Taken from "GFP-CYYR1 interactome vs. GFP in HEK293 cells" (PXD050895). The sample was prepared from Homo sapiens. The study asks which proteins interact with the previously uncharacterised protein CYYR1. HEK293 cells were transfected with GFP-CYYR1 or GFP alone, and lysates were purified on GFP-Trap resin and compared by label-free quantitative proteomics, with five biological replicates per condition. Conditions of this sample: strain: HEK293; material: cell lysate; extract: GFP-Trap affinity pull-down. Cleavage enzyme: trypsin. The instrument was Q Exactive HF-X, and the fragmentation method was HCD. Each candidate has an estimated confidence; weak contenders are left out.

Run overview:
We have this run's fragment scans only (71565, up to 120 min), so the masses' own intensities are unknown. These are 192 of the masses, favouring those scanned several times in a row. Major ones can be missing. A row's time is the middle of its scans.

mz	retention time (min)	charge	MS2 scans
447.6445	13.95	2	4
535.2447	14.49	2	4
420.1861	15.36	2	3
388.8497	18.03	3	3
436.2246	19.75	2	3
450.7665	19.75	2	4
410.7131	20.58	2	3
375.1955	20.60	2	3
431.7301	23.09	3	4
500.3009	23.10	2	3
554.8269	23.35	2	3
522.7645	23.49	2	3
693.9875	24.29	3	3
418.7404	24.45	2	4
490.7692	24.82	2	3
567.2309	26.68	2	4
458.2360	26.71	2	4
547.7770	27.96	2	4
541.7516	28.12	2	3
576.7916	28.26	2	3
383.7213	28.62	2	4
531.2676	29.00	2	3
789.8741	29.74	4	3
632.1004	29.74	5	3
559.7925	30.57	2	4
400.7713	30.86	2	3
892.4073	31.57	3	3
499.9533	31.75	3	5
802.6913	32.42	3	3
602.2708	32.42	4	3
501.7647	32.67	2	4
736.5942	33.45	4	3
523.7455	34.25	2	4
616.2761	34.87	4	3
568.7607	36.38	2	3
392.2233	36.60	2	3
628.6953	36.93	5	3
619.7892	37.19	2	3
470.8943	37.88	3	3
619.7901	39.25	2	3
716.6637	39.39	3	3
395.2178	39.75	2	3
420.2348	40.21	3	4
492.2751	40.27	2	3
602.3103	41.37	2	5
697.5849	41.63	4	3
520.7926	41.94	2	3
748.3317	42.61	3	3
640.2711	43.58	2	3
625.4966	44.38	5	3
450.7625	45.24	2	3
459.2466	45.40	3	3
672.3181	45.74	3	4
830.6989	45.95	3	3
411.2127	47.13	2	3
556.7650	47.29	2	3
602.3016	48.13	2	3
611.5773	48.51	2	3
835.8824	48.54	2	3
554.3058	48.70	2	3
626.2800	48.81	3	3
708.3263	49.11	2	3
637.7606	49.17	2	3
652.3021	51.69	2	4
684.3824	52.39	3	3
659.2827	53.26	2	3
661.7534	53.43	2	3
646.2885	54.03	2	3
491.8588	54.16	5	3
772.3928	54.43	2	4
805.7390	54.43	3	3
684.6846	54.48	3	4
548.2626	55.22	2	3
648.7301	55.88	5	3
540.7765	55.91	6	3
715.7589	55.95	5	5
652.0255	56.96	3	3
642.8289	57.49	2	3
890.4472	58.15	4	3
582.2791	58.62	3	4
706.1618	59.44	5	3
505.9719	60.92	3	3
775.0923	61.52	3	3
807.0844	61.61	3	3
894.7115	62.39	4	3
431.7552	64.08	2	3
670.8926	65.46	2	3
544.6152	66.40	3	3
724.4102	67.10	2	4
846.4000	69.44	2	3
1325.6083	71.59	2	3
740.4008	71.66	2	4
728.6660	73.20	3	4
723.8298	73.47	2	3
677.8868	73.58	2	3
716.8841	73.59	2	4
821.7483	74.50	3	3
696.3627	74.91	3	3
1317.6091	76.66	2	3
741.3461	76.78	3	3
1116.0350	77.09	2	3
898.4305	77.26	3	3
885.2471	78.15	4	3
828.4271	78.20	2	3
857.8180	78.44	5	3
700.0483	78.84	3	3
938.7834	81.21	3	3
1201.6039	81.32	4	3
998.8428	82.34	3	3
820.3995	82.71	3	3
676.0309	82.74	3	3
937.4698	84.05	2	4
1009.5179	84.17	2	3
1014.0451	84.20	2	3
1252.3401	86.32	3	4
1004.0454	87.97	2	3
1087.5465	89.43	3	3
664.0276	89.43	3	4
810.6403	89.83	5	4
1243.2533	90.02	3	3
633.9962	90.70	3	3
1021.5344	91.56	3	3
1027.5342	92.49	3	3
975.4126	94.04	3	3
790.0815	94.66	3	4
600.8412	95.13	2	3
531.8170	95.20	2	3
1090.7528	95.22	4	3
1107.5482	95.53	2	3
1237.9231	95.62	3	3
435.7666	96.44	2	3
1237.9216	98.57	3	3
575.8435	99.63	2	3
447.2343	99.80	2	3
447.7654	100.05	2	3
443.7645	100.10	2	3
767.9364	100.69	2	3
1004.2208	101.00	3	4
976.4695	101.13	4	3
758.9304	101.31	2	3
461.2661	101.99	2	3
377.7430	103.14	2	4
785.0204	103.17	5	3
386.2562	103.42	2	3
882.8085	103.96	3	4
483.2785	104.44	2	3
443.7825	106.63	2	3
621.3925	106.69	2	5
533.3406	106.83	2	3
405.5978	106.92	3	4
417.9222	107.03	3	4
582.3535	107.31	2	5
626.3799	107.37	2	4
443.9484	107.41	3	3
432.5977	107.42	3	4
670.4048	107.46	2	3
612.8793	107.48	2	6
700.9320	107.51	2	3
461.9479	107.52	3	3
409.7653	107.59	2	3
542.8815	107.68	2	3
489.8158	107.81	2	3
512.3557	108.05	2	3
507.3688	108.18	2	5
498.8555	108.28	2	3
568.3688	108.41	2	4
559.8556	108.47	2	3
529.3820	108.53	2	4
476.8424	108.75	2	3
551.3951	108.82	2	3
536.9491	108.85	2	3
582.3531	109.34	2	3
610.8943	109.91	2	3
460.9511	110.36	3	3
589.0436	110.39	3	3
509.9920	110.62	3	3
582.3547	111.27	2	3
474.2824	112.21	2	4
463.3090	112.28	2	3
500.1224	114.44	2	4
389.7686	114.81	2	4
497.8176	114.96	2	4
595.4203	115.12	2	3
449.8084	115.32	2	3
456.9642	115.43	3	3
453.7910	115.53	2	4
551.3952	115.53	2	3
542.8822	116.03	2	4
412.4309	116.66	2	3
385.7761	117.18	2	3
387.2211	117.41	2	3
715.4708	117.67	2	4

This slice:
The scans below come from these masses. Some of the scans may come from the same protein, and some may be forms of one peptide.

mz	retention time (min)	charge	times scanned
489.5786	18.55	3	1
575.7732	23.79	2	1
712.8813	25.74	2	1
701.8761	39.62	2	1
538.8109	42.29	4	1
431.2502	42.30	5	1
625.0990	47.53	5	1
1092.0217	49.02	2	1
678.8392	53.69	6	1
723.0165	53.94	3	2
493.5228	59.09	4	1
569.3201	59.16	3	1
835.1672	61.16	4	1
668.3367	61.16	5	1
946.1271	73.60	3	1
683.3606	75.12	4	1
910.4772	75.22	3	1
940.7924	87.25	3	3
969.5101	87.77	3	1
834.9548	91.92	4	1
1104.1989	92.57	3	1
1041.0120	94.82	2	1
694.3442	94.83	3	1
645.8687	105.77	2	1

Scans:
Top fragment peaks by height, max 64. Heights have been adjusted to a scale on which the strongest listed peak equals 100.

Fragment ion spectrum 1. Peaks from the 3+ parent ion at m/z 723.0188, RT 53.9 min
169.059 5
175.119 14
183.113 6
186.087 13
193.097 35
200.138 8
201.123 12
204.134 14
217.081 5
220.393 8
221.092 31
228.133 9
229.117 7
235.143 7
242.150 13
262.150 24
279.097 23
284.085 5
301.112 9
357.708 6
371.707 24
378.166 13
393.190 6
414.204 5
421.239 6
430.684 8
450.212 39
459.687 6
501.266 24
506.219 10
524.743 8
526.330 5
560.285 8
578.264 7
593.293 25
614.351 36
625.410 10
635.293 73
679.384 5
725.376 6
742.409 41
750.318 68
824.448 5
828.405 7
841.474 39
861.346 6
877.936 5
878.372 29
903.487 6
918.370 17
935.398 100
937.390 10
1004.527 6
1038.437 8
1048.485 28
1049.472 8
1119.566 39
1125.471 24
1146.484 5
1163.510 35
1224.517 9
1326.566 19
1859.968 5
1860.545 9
ID: SEKGVIQVYDLGQDGQGMSR, 0.99
Protein: Nuclear pore complex protein Nup155 (NUP155, O75694)
Peak assignments: 175.119 is y(1) +R, 262.150 is y(2) +S, 393.190 is y(3) +M, 450.212 is y(4) +G, 578.264 is y(5) +Q, 635.293 is y(6) +G, 750.318 is y(7) +D, 878.372 is y(8) +Q, 935.398 is y(9) +G, 1048.485 is y(10) +L, 524.743 is y(10)(2+), 1163.510 is y(11) +D, 1326.566 is y(12) +Y, 217.081 is b(2) +SE, 501.266 is b(5) +KGV, 614.351 is b(6) +I, 742.409 is b(7) +Q, 371.707 is b(7)(2+), 841.474 is b(8) +V, 421.239 is b(8)(2+), 1004.527 is b(9) +Y, 1119.566 is b(10) +D, 560.285 is b(10)(2+), 861.346 is y(8)-17, 430.684 is y(8)-18(2+), 918.370 is y(9)-17, 459.687 is y(9)-17(2+), 1146.484 is y(11)-17, 725.376 is b(7)-17, 824.448 is b(8)-17, 186.087 is internal GQ, 200.138 is internal QV-28, 201.123 is internal DL-28, 228.133 is internal QV, 229.117 is internal DL, 242.150 is internal IQ, 279.097 is internal YD, 301.112 is internal GQD, 378.166 is internal VYD, 506.219 is internal QVYD

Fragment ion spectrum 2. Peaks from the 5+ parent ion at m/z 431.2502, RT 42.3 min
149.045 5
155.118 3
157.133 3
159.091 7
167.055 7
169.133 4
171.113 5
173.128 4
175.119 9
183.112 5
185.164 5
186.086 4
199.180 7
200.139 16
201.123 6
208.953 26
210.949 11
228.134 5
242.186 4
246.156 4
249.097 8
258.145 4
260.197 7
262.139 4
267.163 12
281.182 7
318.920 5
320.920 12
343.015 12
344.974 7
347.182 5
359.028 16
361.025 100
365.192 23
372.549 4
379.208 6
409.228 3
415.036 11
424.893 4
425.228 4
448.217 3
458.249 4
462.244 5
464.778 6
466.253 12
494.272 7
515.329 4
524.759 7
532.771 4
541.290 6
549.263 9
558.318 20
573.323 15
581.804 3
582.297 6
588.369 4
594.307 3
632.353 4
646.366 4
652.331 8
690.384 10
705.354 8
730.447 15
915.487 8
ID: ILKLPKEEDSANLKPSELK, 0.60; else another sequence or form, 0.40
Protein: CD2-associated protein (CD2AP, Q9Y5K6), if the peptide is right
Peak assignments: 260.197 is y(2) +LK, 573.323 is y(5) +PSE, 464.778 is y(8)(2+) +NLK, 242.186 is y(2)-18, 169.133 is b(3)-18(2+), 199.180 is a(2)
Probable co-eluting peptide: HINPVAASLIQK (3+, m/z 430.92): 365.192 is b(3), 462.244 is b(4), 588.369 is y(5), 632.353 is b(6), 730.447 is y(7)

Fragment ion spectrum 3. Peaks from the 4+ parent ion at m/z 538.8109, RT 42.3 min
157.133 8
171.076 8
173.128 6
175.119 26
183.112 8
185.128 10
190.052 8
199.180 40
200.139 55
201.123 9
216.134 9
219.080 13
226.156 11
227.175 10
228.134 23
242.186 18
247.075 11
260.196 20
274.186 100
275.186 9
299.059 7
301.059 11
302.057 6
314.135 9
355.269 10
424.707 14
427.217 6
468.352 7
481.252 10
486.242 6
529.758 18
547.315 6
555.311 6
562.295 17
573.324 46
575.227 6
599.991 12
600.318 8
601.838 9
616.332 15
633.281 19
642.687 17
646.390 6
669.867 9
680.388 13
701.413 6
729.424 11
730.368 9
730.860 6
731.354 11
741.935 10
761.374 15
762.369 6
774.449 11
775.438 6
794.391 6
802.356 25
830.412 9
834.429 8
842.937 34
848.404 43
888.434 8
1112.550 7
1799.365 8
ID: ILKLPKEEDSANLKPSELK, 0.99
Protein: CD2-associated protein (CD2AP, Q9Y5K6)
Peak assignments: 260.196 is y(2) +LK, 573.324 is y(5) +PSE, 701.413 is y(6) +K, 730.368 is y(13)(2+), 842.937 is y(15)(2+) +PK, 562.295 is y(15)(3+), 599.991 is y(16)(3+) +L, 642.687 is y(17)(3+) +K, 680.388 is y(18)(3+) +L, 227.175 is b(2) +IL, 355.269 is b(3) +K, 468.352 is b(4) +L, 669.867 is b(12)(2+), 242.186 is y(2)-18, 555.311 is y(5)-18, 834.429 is y(15)-17(2+), 199.180 is a(2), 314.135 is internal PSE, 427.217 is internal PSEL

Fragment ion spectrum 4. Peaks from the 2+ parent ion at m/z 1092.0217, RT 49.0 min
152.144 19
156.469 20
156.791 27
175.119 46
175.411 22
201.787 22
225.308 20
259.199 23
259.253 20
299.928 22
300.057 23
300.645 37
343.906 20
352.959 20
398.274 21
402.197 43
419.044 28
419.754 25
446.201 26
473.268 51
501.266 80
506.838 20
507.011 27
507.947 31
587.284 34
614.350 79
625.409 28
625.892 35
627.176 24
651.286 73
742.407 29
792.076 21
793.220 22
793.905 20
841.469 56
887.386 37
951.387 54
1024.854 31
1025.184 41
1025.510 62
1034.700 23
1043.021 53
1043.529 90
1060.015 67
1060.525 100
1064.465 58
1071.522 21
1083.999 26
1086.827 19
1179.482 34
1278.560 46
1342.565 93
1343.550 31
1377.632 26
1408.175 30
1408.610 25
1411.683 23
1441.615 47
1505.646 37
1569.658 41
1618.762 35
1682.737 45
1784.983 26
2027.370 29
Compared with scan 1, the neutral mass is about 15.99 Da heavier. Shared peaks include scan 1's b(5), b(6), b(7), b(8) and y(1). Moved by the same mass: scan 1's y(6) to 651.286, y(9) to 951.387, y(10) to 1064.465, y(11) to 1179.482, y(12) to 1342.565.
ID: SEKGVIQVYDLGQDGQGM[+15.9949]SR, 0.99
Protein: Nuclear pore complex protein Nup155 (NUP155, O75694)
Peak assignments: 175.119 is y(1) +R, 651.286 is y(6), 951.387 is y(9) +GQD, 1064.465 is y(10) +L, 1179.482 is y(11) +D, 1342.565 is y(12) +Y, 1441.615 is y(13) +V, 402.197 is b(4), 501.266 is b(5) +V, 614.350 is b(6) +I, 742.407 is b(7) +Q, 841.469 is b(8) +V, 587.284 is y(6)-64, 1278.560 is y(12)-64, 1377.632 is y(13)-64, 473.268 is a(5), 1060.015 is parent-64(2+), 398.274 is internal KGVI, 1060.525 is parent-64(2+)+i

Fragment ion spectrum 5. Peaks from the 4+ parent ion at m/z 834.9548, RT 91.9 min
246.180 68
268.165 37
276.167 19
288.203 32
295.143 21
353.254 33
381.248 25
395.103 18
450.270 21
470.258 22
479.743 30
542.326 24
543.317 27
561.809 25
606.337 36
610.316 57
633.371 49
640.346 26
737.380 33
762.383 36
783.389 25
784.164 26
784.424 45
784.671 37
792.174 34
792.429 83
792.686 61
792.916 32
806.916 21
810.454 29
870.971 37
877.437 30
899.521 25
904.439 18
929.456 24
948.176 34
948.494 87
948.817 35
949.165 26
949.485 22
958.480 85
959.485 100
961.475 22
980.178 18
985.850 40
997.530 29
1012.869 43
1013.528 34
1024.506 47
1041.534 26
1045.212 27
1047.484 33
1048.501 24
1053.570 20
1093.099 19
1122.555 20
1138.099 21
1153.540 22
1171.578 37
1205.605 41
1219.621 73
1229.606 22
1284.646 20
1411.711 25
ID: SVFKPIVQIAVIENSESLDCQLLAVTHAGVR, 0.50; else another sequence or form, 0.50
Protein: Nuclear pore complex protein Nup155 (NUP155, O75694), if the peptide is right
Peak assignments: 640.346 is y(6), 810.454 is y(8) +AV, 1219.621 is y(23)(2+), 899.521 is b(8), 450.270 is b(8)(2+), 542.326 is b(10)(2+) +IA, 792.429 is y(8)-18, 783.389 is y(15)-17(2+)

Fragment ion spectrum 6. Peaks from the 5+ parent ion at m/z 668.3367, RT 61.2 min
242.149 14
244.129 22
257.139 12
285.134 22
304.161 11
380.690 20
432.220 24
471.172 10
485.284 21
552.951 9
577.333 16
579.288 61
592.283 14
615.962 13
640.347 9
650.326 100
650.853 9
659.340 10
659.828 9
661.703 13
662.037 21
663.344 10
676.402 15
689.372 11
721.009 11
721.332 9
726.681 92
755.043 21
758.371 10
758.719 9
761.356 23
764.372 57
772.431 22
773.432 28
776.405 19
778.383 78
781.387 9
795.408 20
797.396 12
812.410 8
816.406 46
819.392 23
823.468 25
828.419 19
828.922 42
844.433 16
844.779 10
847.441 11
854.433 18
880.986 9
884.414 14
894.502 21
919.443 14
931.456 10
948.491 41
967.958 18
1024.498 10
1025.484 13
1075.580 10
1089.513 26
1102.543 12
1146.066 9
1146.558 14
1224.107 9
ID: KDPQGLGLHFYKHGEPEEDIVGLQAFQER, 0.90
Protein: Nuclear pore complex protein Nup155 (NUP155, O75694)
Peak assignments: 304.161 is y(2) +ER, 432.220 is y(3) +Q, 579.288 is y(4) +F, 650.326 is y(5) +A, 778.383 is y(6) +Q, 948.491 is y(8) +GL, 244.129 is b(2) +KD, 854.433 is b(15)(2+), 1089.513 is b(19)(2+), 726.681 is b(19)(3+), 1146.066 is b(20)(2+) +I, 764.372 is b(20)(3+), 797.396 is b(21)(3+) +V, 1224.107 is b(22)(2+) +G, 816.406 is b(22)(3+), 761.356 is y(6)-17, 380.690 is y(6)-18(2+), 931.456 is y(8)-17, 758.371 is y(13)-18(2+), 242.149 is internal LQ, 257.139 is internal HF-28, 285.134 is internal HF, 471.172 is internal PEED, 1146.558 is b(20)(2+)+i

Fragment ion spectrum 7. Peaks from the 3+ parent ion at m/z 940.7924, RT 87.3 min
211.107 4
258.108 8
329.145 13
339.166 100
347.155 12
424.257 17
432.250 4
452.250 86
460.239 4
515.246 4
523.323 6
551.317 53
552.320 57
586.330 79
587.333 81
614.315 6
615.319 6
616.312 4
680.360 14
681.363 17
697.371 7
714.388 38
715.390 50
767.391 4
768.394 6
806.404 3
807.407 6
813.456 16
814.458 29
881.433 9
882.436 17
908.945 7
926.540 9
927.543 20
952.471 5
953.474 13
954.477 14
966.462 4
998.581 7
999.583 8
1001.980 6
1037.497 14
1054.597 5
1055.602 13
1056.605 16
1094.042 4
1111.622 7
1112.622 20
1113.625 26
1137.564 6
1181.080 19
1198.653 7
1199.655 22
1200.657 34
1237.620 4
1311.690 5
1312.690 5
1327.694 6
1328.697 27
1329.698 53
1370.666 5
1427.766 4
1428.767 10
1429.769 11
ID: SSTAISSIAADGEFLHELEEKMEVAR, 0.90
Protein: Nuclear pore complex protein Nup155 (NUP155, O75694)
Peak assignments: 1370.666 is y(11), 908.945 is y(15)(2+), 966.462 is y(16)(2+) +D, 1001.980 is y(17)(2+) +A, 1037.497 is y(18)(2+) +A, 1094.042 is y(19)(2+) +I, 1137.564 is y(20)(2+) +S, 1181.080 is y(21)(2+) +S, 1237.620 is y(22)(2+) +I, 347.155 is b(4), 460.239 is b(5) +I, 715.390 is y(6)-18, 807.407 is y(13)-17(2+), 258.108 is b(3)-18, 329.145 is b(4)-18

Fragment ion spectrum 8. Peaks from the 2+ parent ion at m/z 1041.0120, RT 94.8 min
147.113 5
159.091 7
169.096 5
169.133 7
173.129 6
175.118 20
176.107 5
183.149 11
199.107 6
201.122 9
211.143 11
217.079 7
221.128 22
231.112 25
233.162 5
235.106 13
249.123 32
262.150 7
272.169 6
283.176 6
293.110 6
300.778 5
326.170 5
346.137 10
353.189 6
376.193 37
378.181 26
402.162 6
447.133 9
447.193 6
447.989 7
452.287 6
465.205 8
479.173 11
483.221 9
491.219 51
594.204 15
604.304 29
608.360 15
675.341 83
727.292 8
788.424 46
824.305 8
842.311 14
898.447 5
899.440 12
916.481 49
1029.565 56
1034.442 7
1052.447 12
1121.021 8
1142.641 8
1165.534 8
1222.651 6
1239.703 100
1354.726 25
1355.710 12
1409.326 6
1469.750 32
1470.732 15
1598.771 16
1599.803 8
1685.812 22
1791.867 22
ID: FTFSEDDPILQIAIDNSR, 0.99
Protein: Nuclear pore complex protein Nup155 (NUP155, O75694)
Peak assignments: 175.118 is y(1) +R, 262.150 is y(2) +S, 376.193 is y(3) +N, 491.219 is y(4) +D, 604.304 is y(5) +I, 675.341 is y(6) +A, 788.424 is y(7) +I, 916.481 is y(8) +Q, 1029.565 is y(9) +L, 1142.641 is y(10) +I, 1239.703 is y(11) +P, 1354.726 is y(12) +D, 1469.750 is y(13) +D, 1685.812 is y(15) +SE, 249.123 is b(2) +FT, 483.221 is b(4) +FS, 727.292 is b(6) +ED, 842.311 is b(7) +D, 1052.447 is b(9) +PI, 1165.534 is b(10) +L, 231.112 is b(2)-18, 378.181 is b(3)-18, 824.305 is b(7)-18, 1034.442 is b(9)-18, 221.128 is a(2), 183.149 is internal PI-28, 211.143 is internal PI, 217.079 is internal SE, 235.106 is internal FS, 326.170 is internal DPI, 447.133 is internal SEDD, 452.287 is internal PILQ, 479.173 is internal FSED

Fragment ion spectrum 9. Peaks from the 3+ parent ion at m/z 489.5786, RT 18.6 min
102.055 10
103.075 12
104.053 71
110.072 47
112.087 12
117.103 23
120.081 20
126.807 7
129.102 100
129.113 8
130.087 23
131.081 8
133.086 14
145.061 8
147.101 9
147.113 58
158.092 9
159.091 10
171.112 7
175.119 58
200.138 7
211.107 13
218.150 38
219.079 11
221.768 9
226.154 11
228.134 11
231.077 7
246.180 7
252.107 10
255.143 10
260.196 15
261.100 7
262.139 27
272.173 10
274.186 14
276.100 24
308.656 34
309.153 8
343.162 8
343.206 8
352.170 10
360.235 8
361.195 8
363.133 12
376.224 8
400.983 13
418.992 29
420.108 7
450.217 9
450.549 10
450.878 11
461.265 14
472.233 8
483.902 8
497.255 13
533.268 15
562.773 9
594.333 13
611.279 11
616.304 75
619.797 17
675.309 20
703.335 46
ID: KESEPGSSASFGKR, 0.80; else another sequence or form, 0.20
Protein: mRNA-capping enzyme (RNGTT, O60942), if the peptide is right
Peak assignments: 175.119 is y(1) +R, 360.235 is y(3) +GK, 594.333 is y(5) +SF, 497.255 is y(10)(2+), 158.092 is y(1)-17, 343.206 is y(3)-17, 611.279 is b(6)-17, 483.902 is parent-17(3+), 102.055 is imm(E), 112.087 is imm(R-17), 120.081 is imm(F), 129.113 is imm(R)
Probable co-eluting peptide: SGMSPEQSR (2+, m/z 489.72): 145.061 is b(2), 276.100 is b(3), 363.133 is b(4), 616.304 is y(5), 703.335 is y(6)

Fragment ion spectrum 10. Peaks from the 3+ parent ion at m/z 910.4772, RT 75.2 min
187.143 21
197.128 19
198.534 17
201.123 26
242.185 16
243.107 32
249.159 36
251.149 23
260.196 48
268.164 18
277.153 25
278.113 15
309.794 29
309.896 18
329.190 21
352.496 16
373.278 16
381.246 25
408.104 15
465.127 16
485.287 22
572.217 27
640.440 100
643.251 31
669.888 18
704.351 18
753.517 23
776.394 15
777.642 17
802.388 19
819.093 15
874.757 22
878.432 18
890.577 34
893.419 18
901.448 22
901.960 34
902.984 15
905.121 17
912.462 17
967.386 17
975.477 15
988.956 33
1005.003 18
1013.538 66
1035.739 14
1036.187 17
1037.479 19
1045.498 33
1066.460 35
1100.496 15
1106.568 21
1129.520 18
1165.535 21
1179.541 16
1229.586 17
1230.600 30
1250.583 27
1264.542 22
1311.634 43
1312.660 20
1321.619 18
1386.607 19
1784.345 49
ID: LYNQGKPVNFDDYGDIHIPAVILK, 0.90
Protein: Rho GTPase-activating protein 8 (ARHGAP8, P85298)
Peak assignments: 260.196 is y(2) +LK, 373.278 is y(3) +I, 187.143 is y(3)(2+), 640.440 is y(6) +PAV, 753.517 is y(7) +I, 890.577 is y(8) +H, 669.888 is y(12)(2+), 1013.538 is y(18)(2+), 277.153 is b(2) +LY, 988.956 is b(17)(2+), 1045.498 is b(18)(2+) +I, 242.185 is y(2)-18, 249.159 is a(2), 268.164 is internal PAV, 381.246 is internal IPAV

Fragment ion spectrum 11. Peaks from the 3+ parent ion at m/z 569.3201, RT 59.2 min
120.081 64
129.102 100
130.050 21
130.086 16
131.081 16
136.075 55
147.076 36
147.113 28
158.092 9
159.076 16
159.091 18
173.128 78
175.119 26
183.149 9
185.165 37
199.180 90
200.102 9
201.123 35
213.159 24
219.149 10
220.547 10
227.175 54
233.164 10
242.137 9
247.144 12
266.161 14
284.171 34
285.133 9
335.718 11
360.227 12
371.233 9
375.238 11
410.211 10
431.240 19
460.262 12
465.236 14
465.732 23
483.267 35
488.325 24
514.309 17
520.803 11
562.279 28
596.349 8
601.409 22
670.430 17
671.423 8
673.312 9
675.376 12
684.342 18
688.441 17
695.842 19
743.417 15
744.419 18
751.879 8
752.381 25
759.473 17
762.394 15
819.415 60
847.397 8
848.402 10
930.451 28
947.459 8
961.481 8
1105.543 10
ID: KFVLLSAQGSLMFHK, 0.99
Protein: Nuclear pore complex protein Nup155 (NUP155, O75694)
Peak assignments: 147.113 is y(1) +K, 284.171 is y(2) +H, 431.240 is y(3) +F, 562.279 is y(4) +M, 762.394 is y(6) +SL, 819.415 is y(7) +G, 410.211 is y(7)(2+), 1105.543 is y(10) +SAQ, 375.238 is b(3) +KFV, 488.325 is b(4) +L, 601.409 is b(5) +L, 688.441 is b(6) +S, 759.473 is b(7) +A, 129.102 is y(1)-18, 130.086 is y(1)-17, 266.161 is y(2)-18, 930.451 is y(8)-17, 465.236 is y(8)-18(2+), 465.732 is y(8)-17(2+), 670.430 is b(6)-18, 335.718 is b(6)-18(2+), 371.233 is b(7)-18(2+), 360.227 is internal FVL, 120.081 is imm(F)

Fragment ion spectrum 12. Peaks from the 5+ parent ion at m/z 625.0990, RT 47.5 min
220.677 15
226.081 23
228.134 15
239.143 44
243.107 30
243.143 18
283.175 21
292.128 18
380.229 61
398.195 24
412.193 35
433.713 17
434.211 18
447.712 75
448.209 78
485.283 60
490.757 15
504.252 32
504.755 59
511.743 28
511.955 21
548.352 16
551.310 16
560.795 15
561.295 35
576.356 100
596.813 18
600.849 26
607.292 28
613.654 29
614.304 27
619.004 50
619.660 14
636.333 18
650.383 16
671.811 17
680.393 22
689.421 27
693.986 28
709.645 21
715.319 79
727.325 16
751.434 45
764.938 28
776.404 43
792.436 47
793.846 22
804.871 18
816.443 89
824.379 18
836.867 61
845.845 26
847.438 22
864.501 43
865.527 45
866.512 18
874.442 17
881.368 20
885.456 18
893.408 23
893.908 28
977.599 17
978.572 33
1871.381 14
ID: KPGPPVLSSDPNM[+15.9949]LSNEEAGHHFEQM[+15.9949]LK, 0.90
Protein: Nuclear pore complex protein Nup155 (NUP155, O75694)
Peak assignments: 607.292 is y(10)(2+), 671.811 is y(11)(2+) +E, 448.209 is y(11)(3+), 836.867 is y(14)(2+) +SNE, 893.408 is y(15)(2+) +L, 715.319 is y(18)(3+) +PNM[+15.9949], 283.175 is b(3) +KPG, 380.229 is b(4) +P, 239.143 is b(5)(2+) +P, 727.325 is y(12)-18(2+), 804.871 is y(14)-64(2+), 893.908 is y(15)(2+)+i

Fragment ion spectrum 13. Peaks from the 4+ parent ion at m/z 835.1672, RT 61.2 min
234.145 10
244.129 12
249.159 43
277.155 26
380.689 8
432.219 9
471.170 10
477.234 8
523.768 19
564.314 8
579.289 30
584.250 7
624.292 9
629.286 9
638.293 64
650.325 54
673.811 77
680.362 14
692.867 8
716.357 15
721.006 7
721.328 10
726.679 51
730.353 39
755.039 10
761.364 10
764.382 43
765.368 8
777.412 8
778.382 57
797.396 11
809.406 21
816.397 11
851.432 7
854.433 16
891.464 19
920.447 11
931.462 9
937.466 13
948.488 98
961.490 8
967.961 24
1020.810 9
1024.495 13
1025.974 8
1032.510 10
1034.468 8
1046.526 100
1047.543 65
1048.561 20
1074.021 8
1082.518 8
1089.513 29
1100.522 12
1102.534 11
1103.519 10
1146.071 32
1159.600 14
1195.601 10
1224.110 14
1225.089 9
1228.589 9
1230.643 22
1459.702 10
The same neutral mass as scan 6, in a different charge state and at about the same time. Recurring here: scan 6's b(21)(3+), b(22)(2+), b(22)(3+), y(3), y(4), y(5), y(6) and y(8).
ID: KDPQGLGLHFYKHGEPEEDIVGLQAFQER, 0.90
Protein: Nuclear pore complex protein Nup155 (NUP155, O75694)
Peak assignments: 432.219 is y(3) +QER, 579.289 is y(4) +F, 650.325 is y(5) +A, 778.382 is y(6) +Q, 891.464 is y(7) +L, 948.488 is y(8) +G, 1047.543 is y(9) +V, 244.129 is b(2) +KD, 692.867 is b(12)(2+), 854.433 is b(15)(2+) +HGE, 1089.513 is b(19)(2+), 726.679 is b(19)(3+), 1146.071 is b(20)(2+) +I, 764.382 is b(20)(3+), 1195.601 is b(21)(2+) +V, 797.396 is b(21)(3+), 1224.110 is b(22)(2+) +G, 816.397 is b(22)(3+), 761.364 is y(6)-17, 380.689 is y(6)-18(2+), 931.462 is y(8)-17, 1032.510 is y(18)-18(2+), 471.170 is internal PEED

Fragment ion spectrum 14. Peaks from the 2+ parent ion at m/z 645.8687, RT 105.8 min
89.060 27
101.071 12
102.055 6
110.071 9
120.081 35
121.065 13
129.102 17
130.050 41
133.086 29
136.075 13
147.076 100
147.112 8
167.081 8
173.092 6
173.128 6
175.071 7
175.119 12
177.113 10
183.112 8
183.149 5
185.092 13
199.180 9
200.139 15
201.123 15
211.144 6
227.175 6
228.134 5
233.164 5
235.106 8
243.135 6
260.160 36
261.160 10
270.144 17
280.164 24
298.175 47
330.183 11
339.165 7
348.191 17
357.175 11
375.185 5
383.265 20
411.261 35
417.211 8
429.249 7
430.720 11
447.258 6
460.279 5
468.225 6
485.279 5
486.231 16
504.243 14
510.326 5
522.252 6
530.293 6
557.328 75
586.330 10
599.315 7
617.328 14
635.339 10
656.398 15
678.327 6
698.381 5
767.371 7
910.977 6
ID: SSLSFLVPSLLQ, 0.99
Protein: Nuclear pore complex protein Nup155 (NUP155, O75694)
Peak assignments: 147.076 is y(1) +Q, 260.160 is y(2) +L, 460.279 is y(4) +SL, 557.328 is y(5) +P, 656.398 is y(6) +V, 175.071 is b(2) +SS, 375.185 is b(4) +LS, 522.252 is b(5) +F, 635.339 is b(6) +L, 130.050 is y(1)-17, 243.135 is y(2)-17, 270.144 is b(3)-18, 357.175 is b(4)-18, 504.243 is b(5)-18, 617.328 is b(6)-18, 167.081 is internal PS-18, 173.128 is internal SL-28, 183.112 is internal SL-18, 185.092 is internal PS, 199.180 is internal LL-28, 201.123 is internal SL, 227.175 is internal LL, 233.164 is internal FL-28, 235.106 is internal SF, 261.160 is internal FL, 280.164 is internal PSL-18, 298.175 is internal PSL, 330.183 is internal LSF-18, 348.191 is internal LSF, 411.261 is internal PSLL, 447.258 is internal SFLV, 101.071 is imm(Q), 120.081 is imm(F)

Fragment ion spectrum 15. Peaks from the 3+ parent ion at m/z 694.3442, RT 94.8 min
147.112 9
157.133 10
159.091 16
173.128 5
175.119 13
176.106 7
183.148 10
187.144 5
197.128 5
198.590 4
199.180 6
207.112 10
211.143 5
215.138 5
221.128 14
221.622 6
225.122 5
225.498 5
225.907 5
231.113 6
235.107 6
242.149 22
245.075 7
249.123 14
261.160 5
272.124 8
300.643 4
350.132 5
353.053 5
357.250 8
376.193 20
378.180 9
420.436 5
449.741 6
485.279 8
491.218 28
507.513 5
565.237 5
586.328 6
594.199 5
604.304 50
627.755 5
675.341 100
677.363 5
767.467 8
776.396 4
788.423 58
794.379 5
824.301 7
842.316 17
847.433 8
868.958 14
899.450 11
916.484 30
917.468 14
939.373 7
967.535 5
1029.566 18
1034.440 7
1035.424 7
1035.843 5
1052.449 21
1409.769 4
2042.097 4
Same neutral mass as scan 8, in a different charge state and at about the same time. Shared peaks include scan 8's y(1), y(3), y(4), y(5), y(6), y(7), y(8) and y(9).
ID: FTFSEDDPILQIAIDNSR, 0.99
Protein: Nuclear pore complex protein Nup155 (NUP155, O75694)
Peak assignments: 175.119 is y(1) +R, 376.193 is y(3) +NS, 491.218 is y(4) +D, 604.304 is y(5) +I, 675.341 is y(6) +A, 788.423 is y(7) +I, 916.484 is y(8) +Q, 1029.566 is y(9) +L, 249.123 is b(2) +FT, 842.316 is b(7), 939.373 is b(8) +P, 1052.449 is b(9) +I, 899.450 is y(8)-17, 449.741 is y(8)-18(2+), 231.113 is b(2)-18, 378.180 is b(3)-18, 824.301 is b(7)-18, 1034.440 is b(9)-18, 221.128 is a(2), 183.148 is internal PI-28, 207.112 is internal FS-28, 211.143 is internal PI, 235.107 is internal FS, 242.149 is internal LQ, 245.075 is internal ED

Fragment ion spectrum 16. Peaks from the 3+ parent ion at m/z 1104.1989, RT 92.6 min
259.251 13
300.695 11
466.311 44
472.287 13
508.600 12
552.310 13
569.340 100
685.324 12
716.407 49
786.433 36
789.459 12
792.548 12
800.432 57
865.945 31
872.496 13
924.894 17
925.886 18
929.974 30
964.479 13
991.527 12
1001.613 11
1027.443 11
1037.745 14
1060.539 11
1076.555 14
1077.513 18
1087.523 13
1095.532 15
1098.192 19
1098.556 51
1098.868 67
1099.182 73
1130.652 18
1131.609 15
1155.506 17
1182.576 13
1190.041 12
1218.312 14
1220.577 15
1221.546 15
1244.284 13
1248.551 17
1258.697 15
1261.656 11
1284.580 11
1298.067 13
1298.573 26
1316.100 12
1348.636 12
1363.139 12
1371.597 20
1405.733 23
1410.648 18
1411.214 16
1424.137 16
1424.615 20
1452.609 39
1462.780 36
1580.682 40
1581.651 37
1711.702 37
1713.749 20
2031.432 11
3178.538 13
ID: unassigned

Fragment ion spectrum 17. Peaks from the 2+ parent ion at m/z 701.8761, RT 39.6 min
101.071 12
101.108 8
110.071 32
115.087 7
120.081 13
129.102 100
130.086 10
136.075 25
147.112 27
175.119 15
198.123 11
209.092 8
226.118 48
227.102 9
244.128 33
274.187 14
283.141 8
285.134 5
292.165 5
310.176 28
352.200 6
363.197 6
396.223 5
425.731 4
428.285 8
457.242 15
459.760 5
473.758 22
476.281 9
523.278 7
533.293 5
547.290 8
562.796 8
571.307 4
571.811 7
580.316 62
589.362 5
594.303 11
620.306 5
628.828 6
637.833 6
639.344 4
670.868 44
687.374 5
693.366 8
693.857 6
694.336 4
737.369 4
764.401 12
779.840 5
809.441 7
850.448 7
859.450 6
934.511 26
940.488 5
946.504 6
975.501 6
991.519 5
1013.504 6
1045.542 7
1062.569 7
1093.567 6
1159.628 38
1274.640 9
ID: KDPQGLGLHFYK, 0.99
Protein: Nuclear pore complex protein Nup155 (NUP155, O75694)
Peak assignments: 147.112 is y(1) +K, 310.176 is y(2) +Y, 457.242 is y(3) +F, 594.303 is y(4) +H, 764.401 is y(6) +GL, 934.511 is y(8) +GL, 1062.569 is y(9) +Q, 1159.628 is y(10) +P, 580.316 is y(10)(2+), 1274.640 is y(11) +D, 637.833 is y(11)(2+), 244.128 is b(2) +KD, 639.344 is b(6), 809.441 is b(8) +GL, 946.504 is b(9) +H, 473.758 is b(9)(2+), 1093.567 is b(10) +F, 547.290 is b(10)(2+), 628.828 is b(11)(2+) +Y, 129.102 is y(1)-18, 130.086 is y(1)-17, 292.165 is y(2)-18, 1045.542 is y(9)-17, 523.278 is y(9)-17(2+), 571.811 is y(10)-17(2+), 226.118 is b(2)-18, 227.102 is b(2)-17, 396.223 is b(8)-18(2+), 620.306 is b(11)-17(2+), 101.108 is a(1), 693.366 is parent-17(2+), 283.141 is internal PQG, 285.134 is internal HF, 101.071 is imm(Q), 110.071 is imm(H), 120.081 is imm(F), 136.075 is imm(Y)

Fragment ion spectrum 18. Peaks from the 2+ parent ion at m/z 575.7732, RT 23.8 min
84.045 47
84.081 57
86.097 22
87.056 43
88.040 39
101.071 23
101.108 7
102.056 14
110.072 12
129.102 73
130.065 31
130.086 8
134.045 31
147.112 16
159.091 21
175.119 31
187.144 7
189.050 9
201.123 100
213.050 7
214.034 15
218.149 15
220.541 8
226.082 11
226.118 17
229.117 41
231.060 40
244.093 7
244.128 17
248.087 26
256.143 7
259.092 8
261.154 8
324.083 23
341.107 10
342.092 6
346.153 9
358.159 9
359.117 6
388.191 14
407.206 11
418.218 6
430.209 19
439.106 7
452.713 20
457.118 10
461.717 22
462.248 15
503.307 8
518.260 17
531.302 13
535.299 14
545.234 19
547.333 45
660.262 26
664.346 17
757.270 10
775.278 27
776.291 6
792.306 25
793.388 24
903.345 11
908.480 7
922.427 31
ID: DLEEEKTMR, 0.99
Protein: CD2-associated protein (CD2AP, Q9Y5K6)
Peak assignments: 175.119 is y(1) +R, 407.206 is y(3) +TM, 535.299 is y(4) +K, 664.346 is y(5) +E, 793.388 is y(6) +E, 922.427 is y(7) +E, 461.717 is y(7)(2+), 518.260 is y(8)(2+) +L, 229.117 is b(2) +DL, 358.159 is b(3) +E, 388.191 is y(6)-18(2+), 452.713 is y(7)-18(2+), 88.040 is a(1), 201.123 is a(2), 84.045 is imm(E-18), 84.081 is imm(K-17), 86.097 is imm(L/I), 101.108 is imm(K), 102.056 is imm(E)
Probable co-eluting peptide: KDWDDDQND (2+, m/z 575.72): 134.045 is y(1), 244.128 is b(2), 248.087 is y(2), 430.209 is b(3), 545.234 is b(4), 660.262 is b(5), 903.345 is b(7)

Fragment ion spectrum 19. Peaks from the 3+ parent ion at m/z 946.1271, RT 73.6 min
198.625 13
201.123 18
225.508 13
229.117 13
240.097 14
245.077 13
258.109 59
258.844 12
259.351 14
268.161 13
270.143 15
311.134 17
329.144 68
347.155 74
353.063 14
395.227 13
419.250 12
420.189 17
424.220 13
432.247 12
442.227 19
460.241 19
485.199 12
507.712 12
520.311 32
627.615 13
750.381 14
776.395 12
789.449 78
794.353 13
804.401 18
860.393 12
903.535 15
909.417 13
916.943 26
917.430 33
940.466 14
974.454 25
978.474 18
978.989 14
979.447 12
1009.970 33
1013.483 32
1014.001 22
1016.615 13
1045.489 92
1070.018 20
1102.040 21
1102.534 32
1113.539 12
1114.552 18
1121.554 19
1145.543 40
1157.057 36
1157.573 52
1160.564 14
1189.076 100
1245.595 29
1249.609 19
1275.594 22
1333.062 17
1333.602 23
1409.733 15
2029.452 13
Against scan 7, the neutral mass is about 16.00 Da heavier. Recurring here: that scan's b(4) and b(5). Shifted by that mass, divided by the ion's charge: scan 7's y(15)(2+) to 916.943, y(16)(2+) to 974.454, y(17)(2+) to 1009.970, y(18)(2+) to 1045.489, y(19)(2+) to 1102.040.
ID: SSTAISSIAADGEFLHELEEKM[+15.9949]EVAR, 0.90
Protein: Nuclear pore complex protein Nup155 (NUP155, O75694)
Peak assignments: 1249.609 is y(10), 750.381 is y(12)(2+) +LH, 916.943 is y(15)(2+) +GEF, 974.454 is y(16)(2+) +D, 1009.970 is y(17)(2+) +A, 1045.489 is y(18)(2+) +A, 1102.040 is y(19)(2+) +I, 1145.543 is y(20)(2+) +S, 1189.076 is y(21)(2+) +S, 1245.595 is y(22)(2+) +I, 347.155 is b(4), 460.241 is b(5) +I, 258.109 is b(3)-18, 329.144 is b(4)-18, 442.227 is b(5)-18, 432.247 is a(5), 940.466 is parent-17(3+), 201.123 is internal IS, 229.117 is internal EV, 1102.534 is y(19)(2+)+i

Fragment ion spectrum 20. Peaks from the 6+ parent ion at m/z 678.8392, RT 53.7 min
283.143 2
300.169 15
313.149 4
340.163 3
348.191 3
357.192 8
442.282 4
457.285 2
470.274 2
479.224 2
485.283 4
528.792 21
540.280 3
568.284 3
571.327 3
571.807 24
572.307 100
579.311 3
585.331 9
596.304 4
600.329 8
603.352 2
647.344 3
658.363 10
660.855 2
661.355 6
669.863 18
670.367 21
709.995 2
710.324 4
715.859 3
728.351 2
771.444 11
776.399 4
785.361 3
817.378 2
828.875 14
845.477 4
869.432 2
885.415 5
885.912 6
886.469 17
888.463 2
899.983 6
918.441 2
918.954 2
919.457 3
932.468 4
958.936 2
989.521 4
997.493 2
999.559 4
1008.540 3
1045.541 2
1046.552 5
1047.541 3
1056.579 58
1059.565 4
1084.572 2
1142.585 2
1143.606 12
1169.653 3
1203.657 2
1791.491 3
ID: AAPQSPSVPKKPGPPVLSSDPNM[+15.9949]LSNEEAGHHFEQMLK, 0.60; else another sequence or form, 0.40
Protein: Nuclear pore complex protein Nup155 (NUP155, O75694), if the peptide is right
Peak assignments: 932.468 is y(7), 728.351 is y(12)(2+), 785.361 is y(13)(2+) +N, 828.875 is y(14)(2+) +S, 885.415 is y(15)(2+) +L, 958.936 is y(16)(2+) +M[+15.9949], 709.995 is y(18)(3+) +PN, 710.324 is y(18)(3+)+i, 885.912 is y(15)(2+)+i

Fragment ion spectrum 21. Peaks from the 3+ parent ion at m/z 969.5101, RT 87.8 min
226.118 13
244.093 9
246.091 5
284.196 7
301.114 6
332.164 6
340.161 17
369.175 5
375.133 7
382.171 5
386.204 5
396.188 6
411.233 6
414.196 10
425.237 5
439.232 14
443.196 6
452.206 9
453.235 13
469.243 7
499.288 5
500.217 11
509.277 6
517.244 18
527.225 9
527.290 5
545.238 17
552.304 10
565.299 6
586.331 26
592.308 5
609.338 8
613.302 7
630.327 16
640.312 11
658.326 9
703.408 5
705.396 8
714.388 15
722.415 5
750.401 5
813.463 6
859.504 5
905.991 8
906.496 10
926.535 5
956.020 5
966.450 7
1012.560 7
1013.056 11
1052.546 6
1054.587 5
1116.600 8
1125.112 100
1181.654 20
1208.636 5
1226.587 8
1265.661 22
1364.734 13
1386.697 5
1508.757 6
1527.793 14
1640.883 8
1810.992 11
ID: MGGEGLLPQNVGLLYVGGYERPFAQIK, 0.99
Protein: mRNA-capping enzyme (RNGTT, O60942)
Peak assignments: 703.408 is y(6), 859.504 is y(7) +R, 1208.636 is y(10) +GYE, 1265.661 is y(11) +G, 1364.734 is y(12) +V, 1527.793 is y(13) +Y, 1640.883 is y(14) +L, 1810.992 is y(16) +GL, 905.991 is y(16)(2+), 1012.560 is y(18)(2+) +NV, 1125.112 is y(20)(2+) +PQ, 1181.654 is y(21)(2+) +L, 246.091 is b(3) +MGG, 375.133 is b(4) +E, 545.238 is b(6) +GL, 658.326 is b(7) +L, 1116.600 is y(20)-17(2+), 527.225 is b(6)-18, 640.312 is b(7)-18, 517.244 is a(6), 630.327 is a(7), 226.118 is internal PQ, 244.093 is internal GGE, 284.196 is internal GLL, 301.114 is internal GGEG, 340.161 is internal PQN, 439.232 is internal PQNV, 609.338 is internal PQNVGL, 906.496 is y(16)(2+)+i, 1013.056 is y(18)(2+)+i

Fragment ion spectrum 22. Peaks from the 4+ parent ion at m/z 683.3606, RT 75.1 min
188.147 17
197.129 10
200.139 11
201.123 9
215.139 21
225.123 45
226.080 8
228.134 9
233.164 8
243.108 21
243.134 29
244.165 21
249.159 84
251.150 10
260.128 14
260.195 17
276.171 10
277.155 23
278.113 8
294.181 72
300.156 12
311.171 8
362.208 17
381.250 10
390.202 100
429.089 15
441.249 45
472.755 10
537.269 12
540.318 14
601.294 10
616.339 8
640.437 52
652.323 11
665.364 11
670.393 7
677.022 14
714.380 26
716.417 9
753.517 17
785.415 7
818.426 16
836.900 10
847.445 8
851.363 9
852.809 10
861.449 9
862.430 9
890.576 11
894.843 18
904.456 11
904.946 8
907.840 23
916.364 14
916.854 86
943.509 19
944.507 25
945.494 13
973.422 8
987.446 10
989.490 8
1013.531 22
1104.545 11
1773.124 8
ID: LYNQGKPVNFDDYGDIHIPAVILK with an M+1 precursor, 0.30; else LYN[+0.9840]QGKPVNFDDYGDIHIPAVILK, 0.25; else LYNQ[+0.9840]GKPVNFDDYGDIHIPAVILK, 0.25; else another sequence or form, 0.20
Protein: Rho GTPase-activating protein 8 (ARHGAP8, P85298)
Peak assignments (best match): 260.195 is y(2) +LK, 640.437 is y(6), 753.517 is y(7) +I, 890.576 is y(8) +H, 1013.531 is y(18)(2+), 818.426 is y(22)(3+), 277.155 is b(2) +LY, 249.159 is a(2)

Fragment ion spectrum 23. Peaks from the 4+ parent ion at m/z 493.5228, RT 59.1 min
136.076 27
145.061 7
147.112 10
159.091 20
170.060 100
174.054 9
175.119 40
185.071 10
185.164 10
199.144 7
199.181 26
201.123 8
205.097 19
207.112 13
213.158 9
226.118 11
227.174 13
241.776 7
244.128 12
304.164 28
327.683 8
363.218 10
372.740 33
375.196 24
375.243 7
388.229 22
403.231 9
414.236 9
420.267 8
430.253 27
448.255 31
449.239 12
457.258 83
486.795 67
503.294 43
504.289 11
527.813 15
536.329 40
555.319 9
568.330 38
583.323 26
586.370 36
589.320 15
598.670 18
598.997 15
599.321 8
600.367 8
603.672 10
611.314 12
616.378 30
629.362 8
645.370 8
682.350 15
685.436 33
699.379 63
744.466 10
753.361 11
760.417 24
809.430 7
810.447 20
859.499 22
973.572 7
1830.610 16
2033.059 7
ID: unassigned

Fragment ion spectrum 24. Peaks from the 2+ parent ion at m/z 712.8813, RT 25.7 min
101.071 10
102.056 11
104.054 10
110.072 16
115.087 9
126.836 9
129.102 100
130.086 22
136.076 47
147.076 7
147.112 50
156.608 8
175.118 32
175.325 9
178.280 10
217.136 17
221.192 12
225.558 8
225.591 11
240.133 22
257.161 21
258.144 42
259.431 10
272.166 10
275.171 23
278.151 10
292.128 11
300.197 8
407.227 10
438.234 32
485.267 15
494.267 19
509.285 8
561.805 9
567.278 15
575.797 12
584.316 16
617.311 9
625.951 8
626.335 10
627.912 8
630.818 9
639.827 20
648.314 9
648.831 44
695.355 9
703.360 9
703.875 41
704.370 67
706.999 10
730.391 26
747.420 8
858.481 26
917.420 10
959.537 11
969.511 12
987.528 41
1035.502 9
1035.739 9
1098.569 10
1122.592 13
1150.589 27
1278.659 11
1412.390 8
ID: MLRESLKEYQK, 0.99
Protein: Nuclear pore complex protein Nup155 (NUP155, O75694)
Peak assignments: 147.112 is y(1) +K, 275.171 is y(2) +Q, 438.234 is y(3) +Y, 567.278 is y(4) +E, 617.311 is b(5), 730.391 is b(6) +L, 858.481 is b(7) +K, 987.528 is b(8) +E, 494.267 is b(8)(2+), 1150.589 is b(9) +Y, 575.797 is b(9)(2+), 1278.659 is b(10) +Q, 639.827 is b(10)(2+), 129.102 is y(1)-18, 130.086 is y(1)-17, 257.161 is y(2)-18, 258.144 is y(2)-17, 969.511 is b(8)-18, 485.267 is b(8)-18(2+), 630.818 is b(10)-18(2+), 217.136 is a(2), 959.537 is a(8), 1122.592 is a(9), 703.875 is parent-18(2+), 704.370 is parent-17(2+), 292.128 is internal YQ, 101.071 is imm(Q), 102.056 is imm(E), 104.054 is imm(M), 136.076 is imm(Y)

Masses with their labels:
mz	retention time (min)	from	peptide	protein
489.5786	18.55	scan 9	KESEPGSSASFGKR (uncertain)	RNGTT, if the peptide is right
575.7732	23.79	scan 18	DLEEEKTMR	CD2AP
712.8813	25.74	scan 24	MLRESLKEYQK	NUP155
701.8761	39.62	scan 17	KDPQGLGLHFYK	NUP155
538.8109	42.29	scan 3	ILKLPKEEDSANLKPSELK	CD2AP
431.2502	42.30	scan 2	ILKLPKEEDSANLKPSELK (uncertain)	CD2AP, if the peptide is right
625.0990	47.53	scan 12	KPGPPVLSSDPNM[+15.9949]LSNEEAGHHFEQM[+15.9949]LK	NUP155
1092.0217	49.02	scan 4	SEKGVIQVYDLGQDGQGM[+15.9949]SR	NUP155
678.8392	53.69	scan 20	AAPQSPSVPKKPGPPVLSSDPNM[+15.9949]LSNEEAGHHFEQMLK (uncertain)	NUP155, if the peptide is right
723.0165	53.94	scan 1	SEKGVIQVYDLGQDGQGMSR	NUP155
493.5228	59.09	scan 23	no label	-
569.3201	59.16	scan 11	KFVLLSAQGSLMFHK	NUP155
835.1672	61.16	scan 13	KDPQGLGLHFYKHGEPEEDIVGLQAFQER	NUP155
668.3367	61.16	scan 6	KDPQGLGLHFYKHGEPEEDIVGLQAFQER	NUP155
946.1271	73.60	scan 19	SSTAISSIAADGEFLHELEEKM[+15.9949]EVAR	NUP155
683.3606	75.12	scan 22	LYNQGKPVNFDDYGDIHIPAVILK with an M+1 precursor (modification uncertain)	ARHGAP8
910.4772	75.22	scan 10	LYNQGKPVNFDDYGDIHIPAVILK	ARHGAP8
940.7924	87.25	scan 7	SSTAISSIAADGEFLHELEEKMEVAR	NUP155
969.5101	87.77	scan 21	MGGEGLLPQNVGLLYVGGYERPFAQIK	RNGTT
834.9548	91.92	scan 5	SVFKPIVQIAVIENSESLDCQLLAVTHAGVR (only a guess)	NUP155, if the peptide is right
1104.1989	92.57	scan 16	no label	-
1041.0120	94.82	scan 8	FTFSEDDPILQIAIDNSR	NUP155
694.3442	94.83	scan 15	FTFSEDDPILQIAIDNSR	NUP155
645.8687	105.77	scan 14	SSLSFLVPSLLQ	NUP155

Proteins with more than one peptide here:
- Scans 1, 4, 6, 7, 8, 11, 12, 13, 14, 15, 17, 19 and 24: 9 peptides of Nuclear pore complex protein Nup155 (NUP155, O75694). These scans cover residues 259-288, 295-314, 499-513, 896-906, 940-968, 998-1025 and 1127-1152 of its 1391 residues. Scans 5 and 20 may belong here too.
- Scans 3 and 18: 2 peptides of CD2-associated protein (CD2AP, Q9Y5K6). These scans cover residues 518-536 and 614-622 of its 639 residues. Scan 2 may belong here too.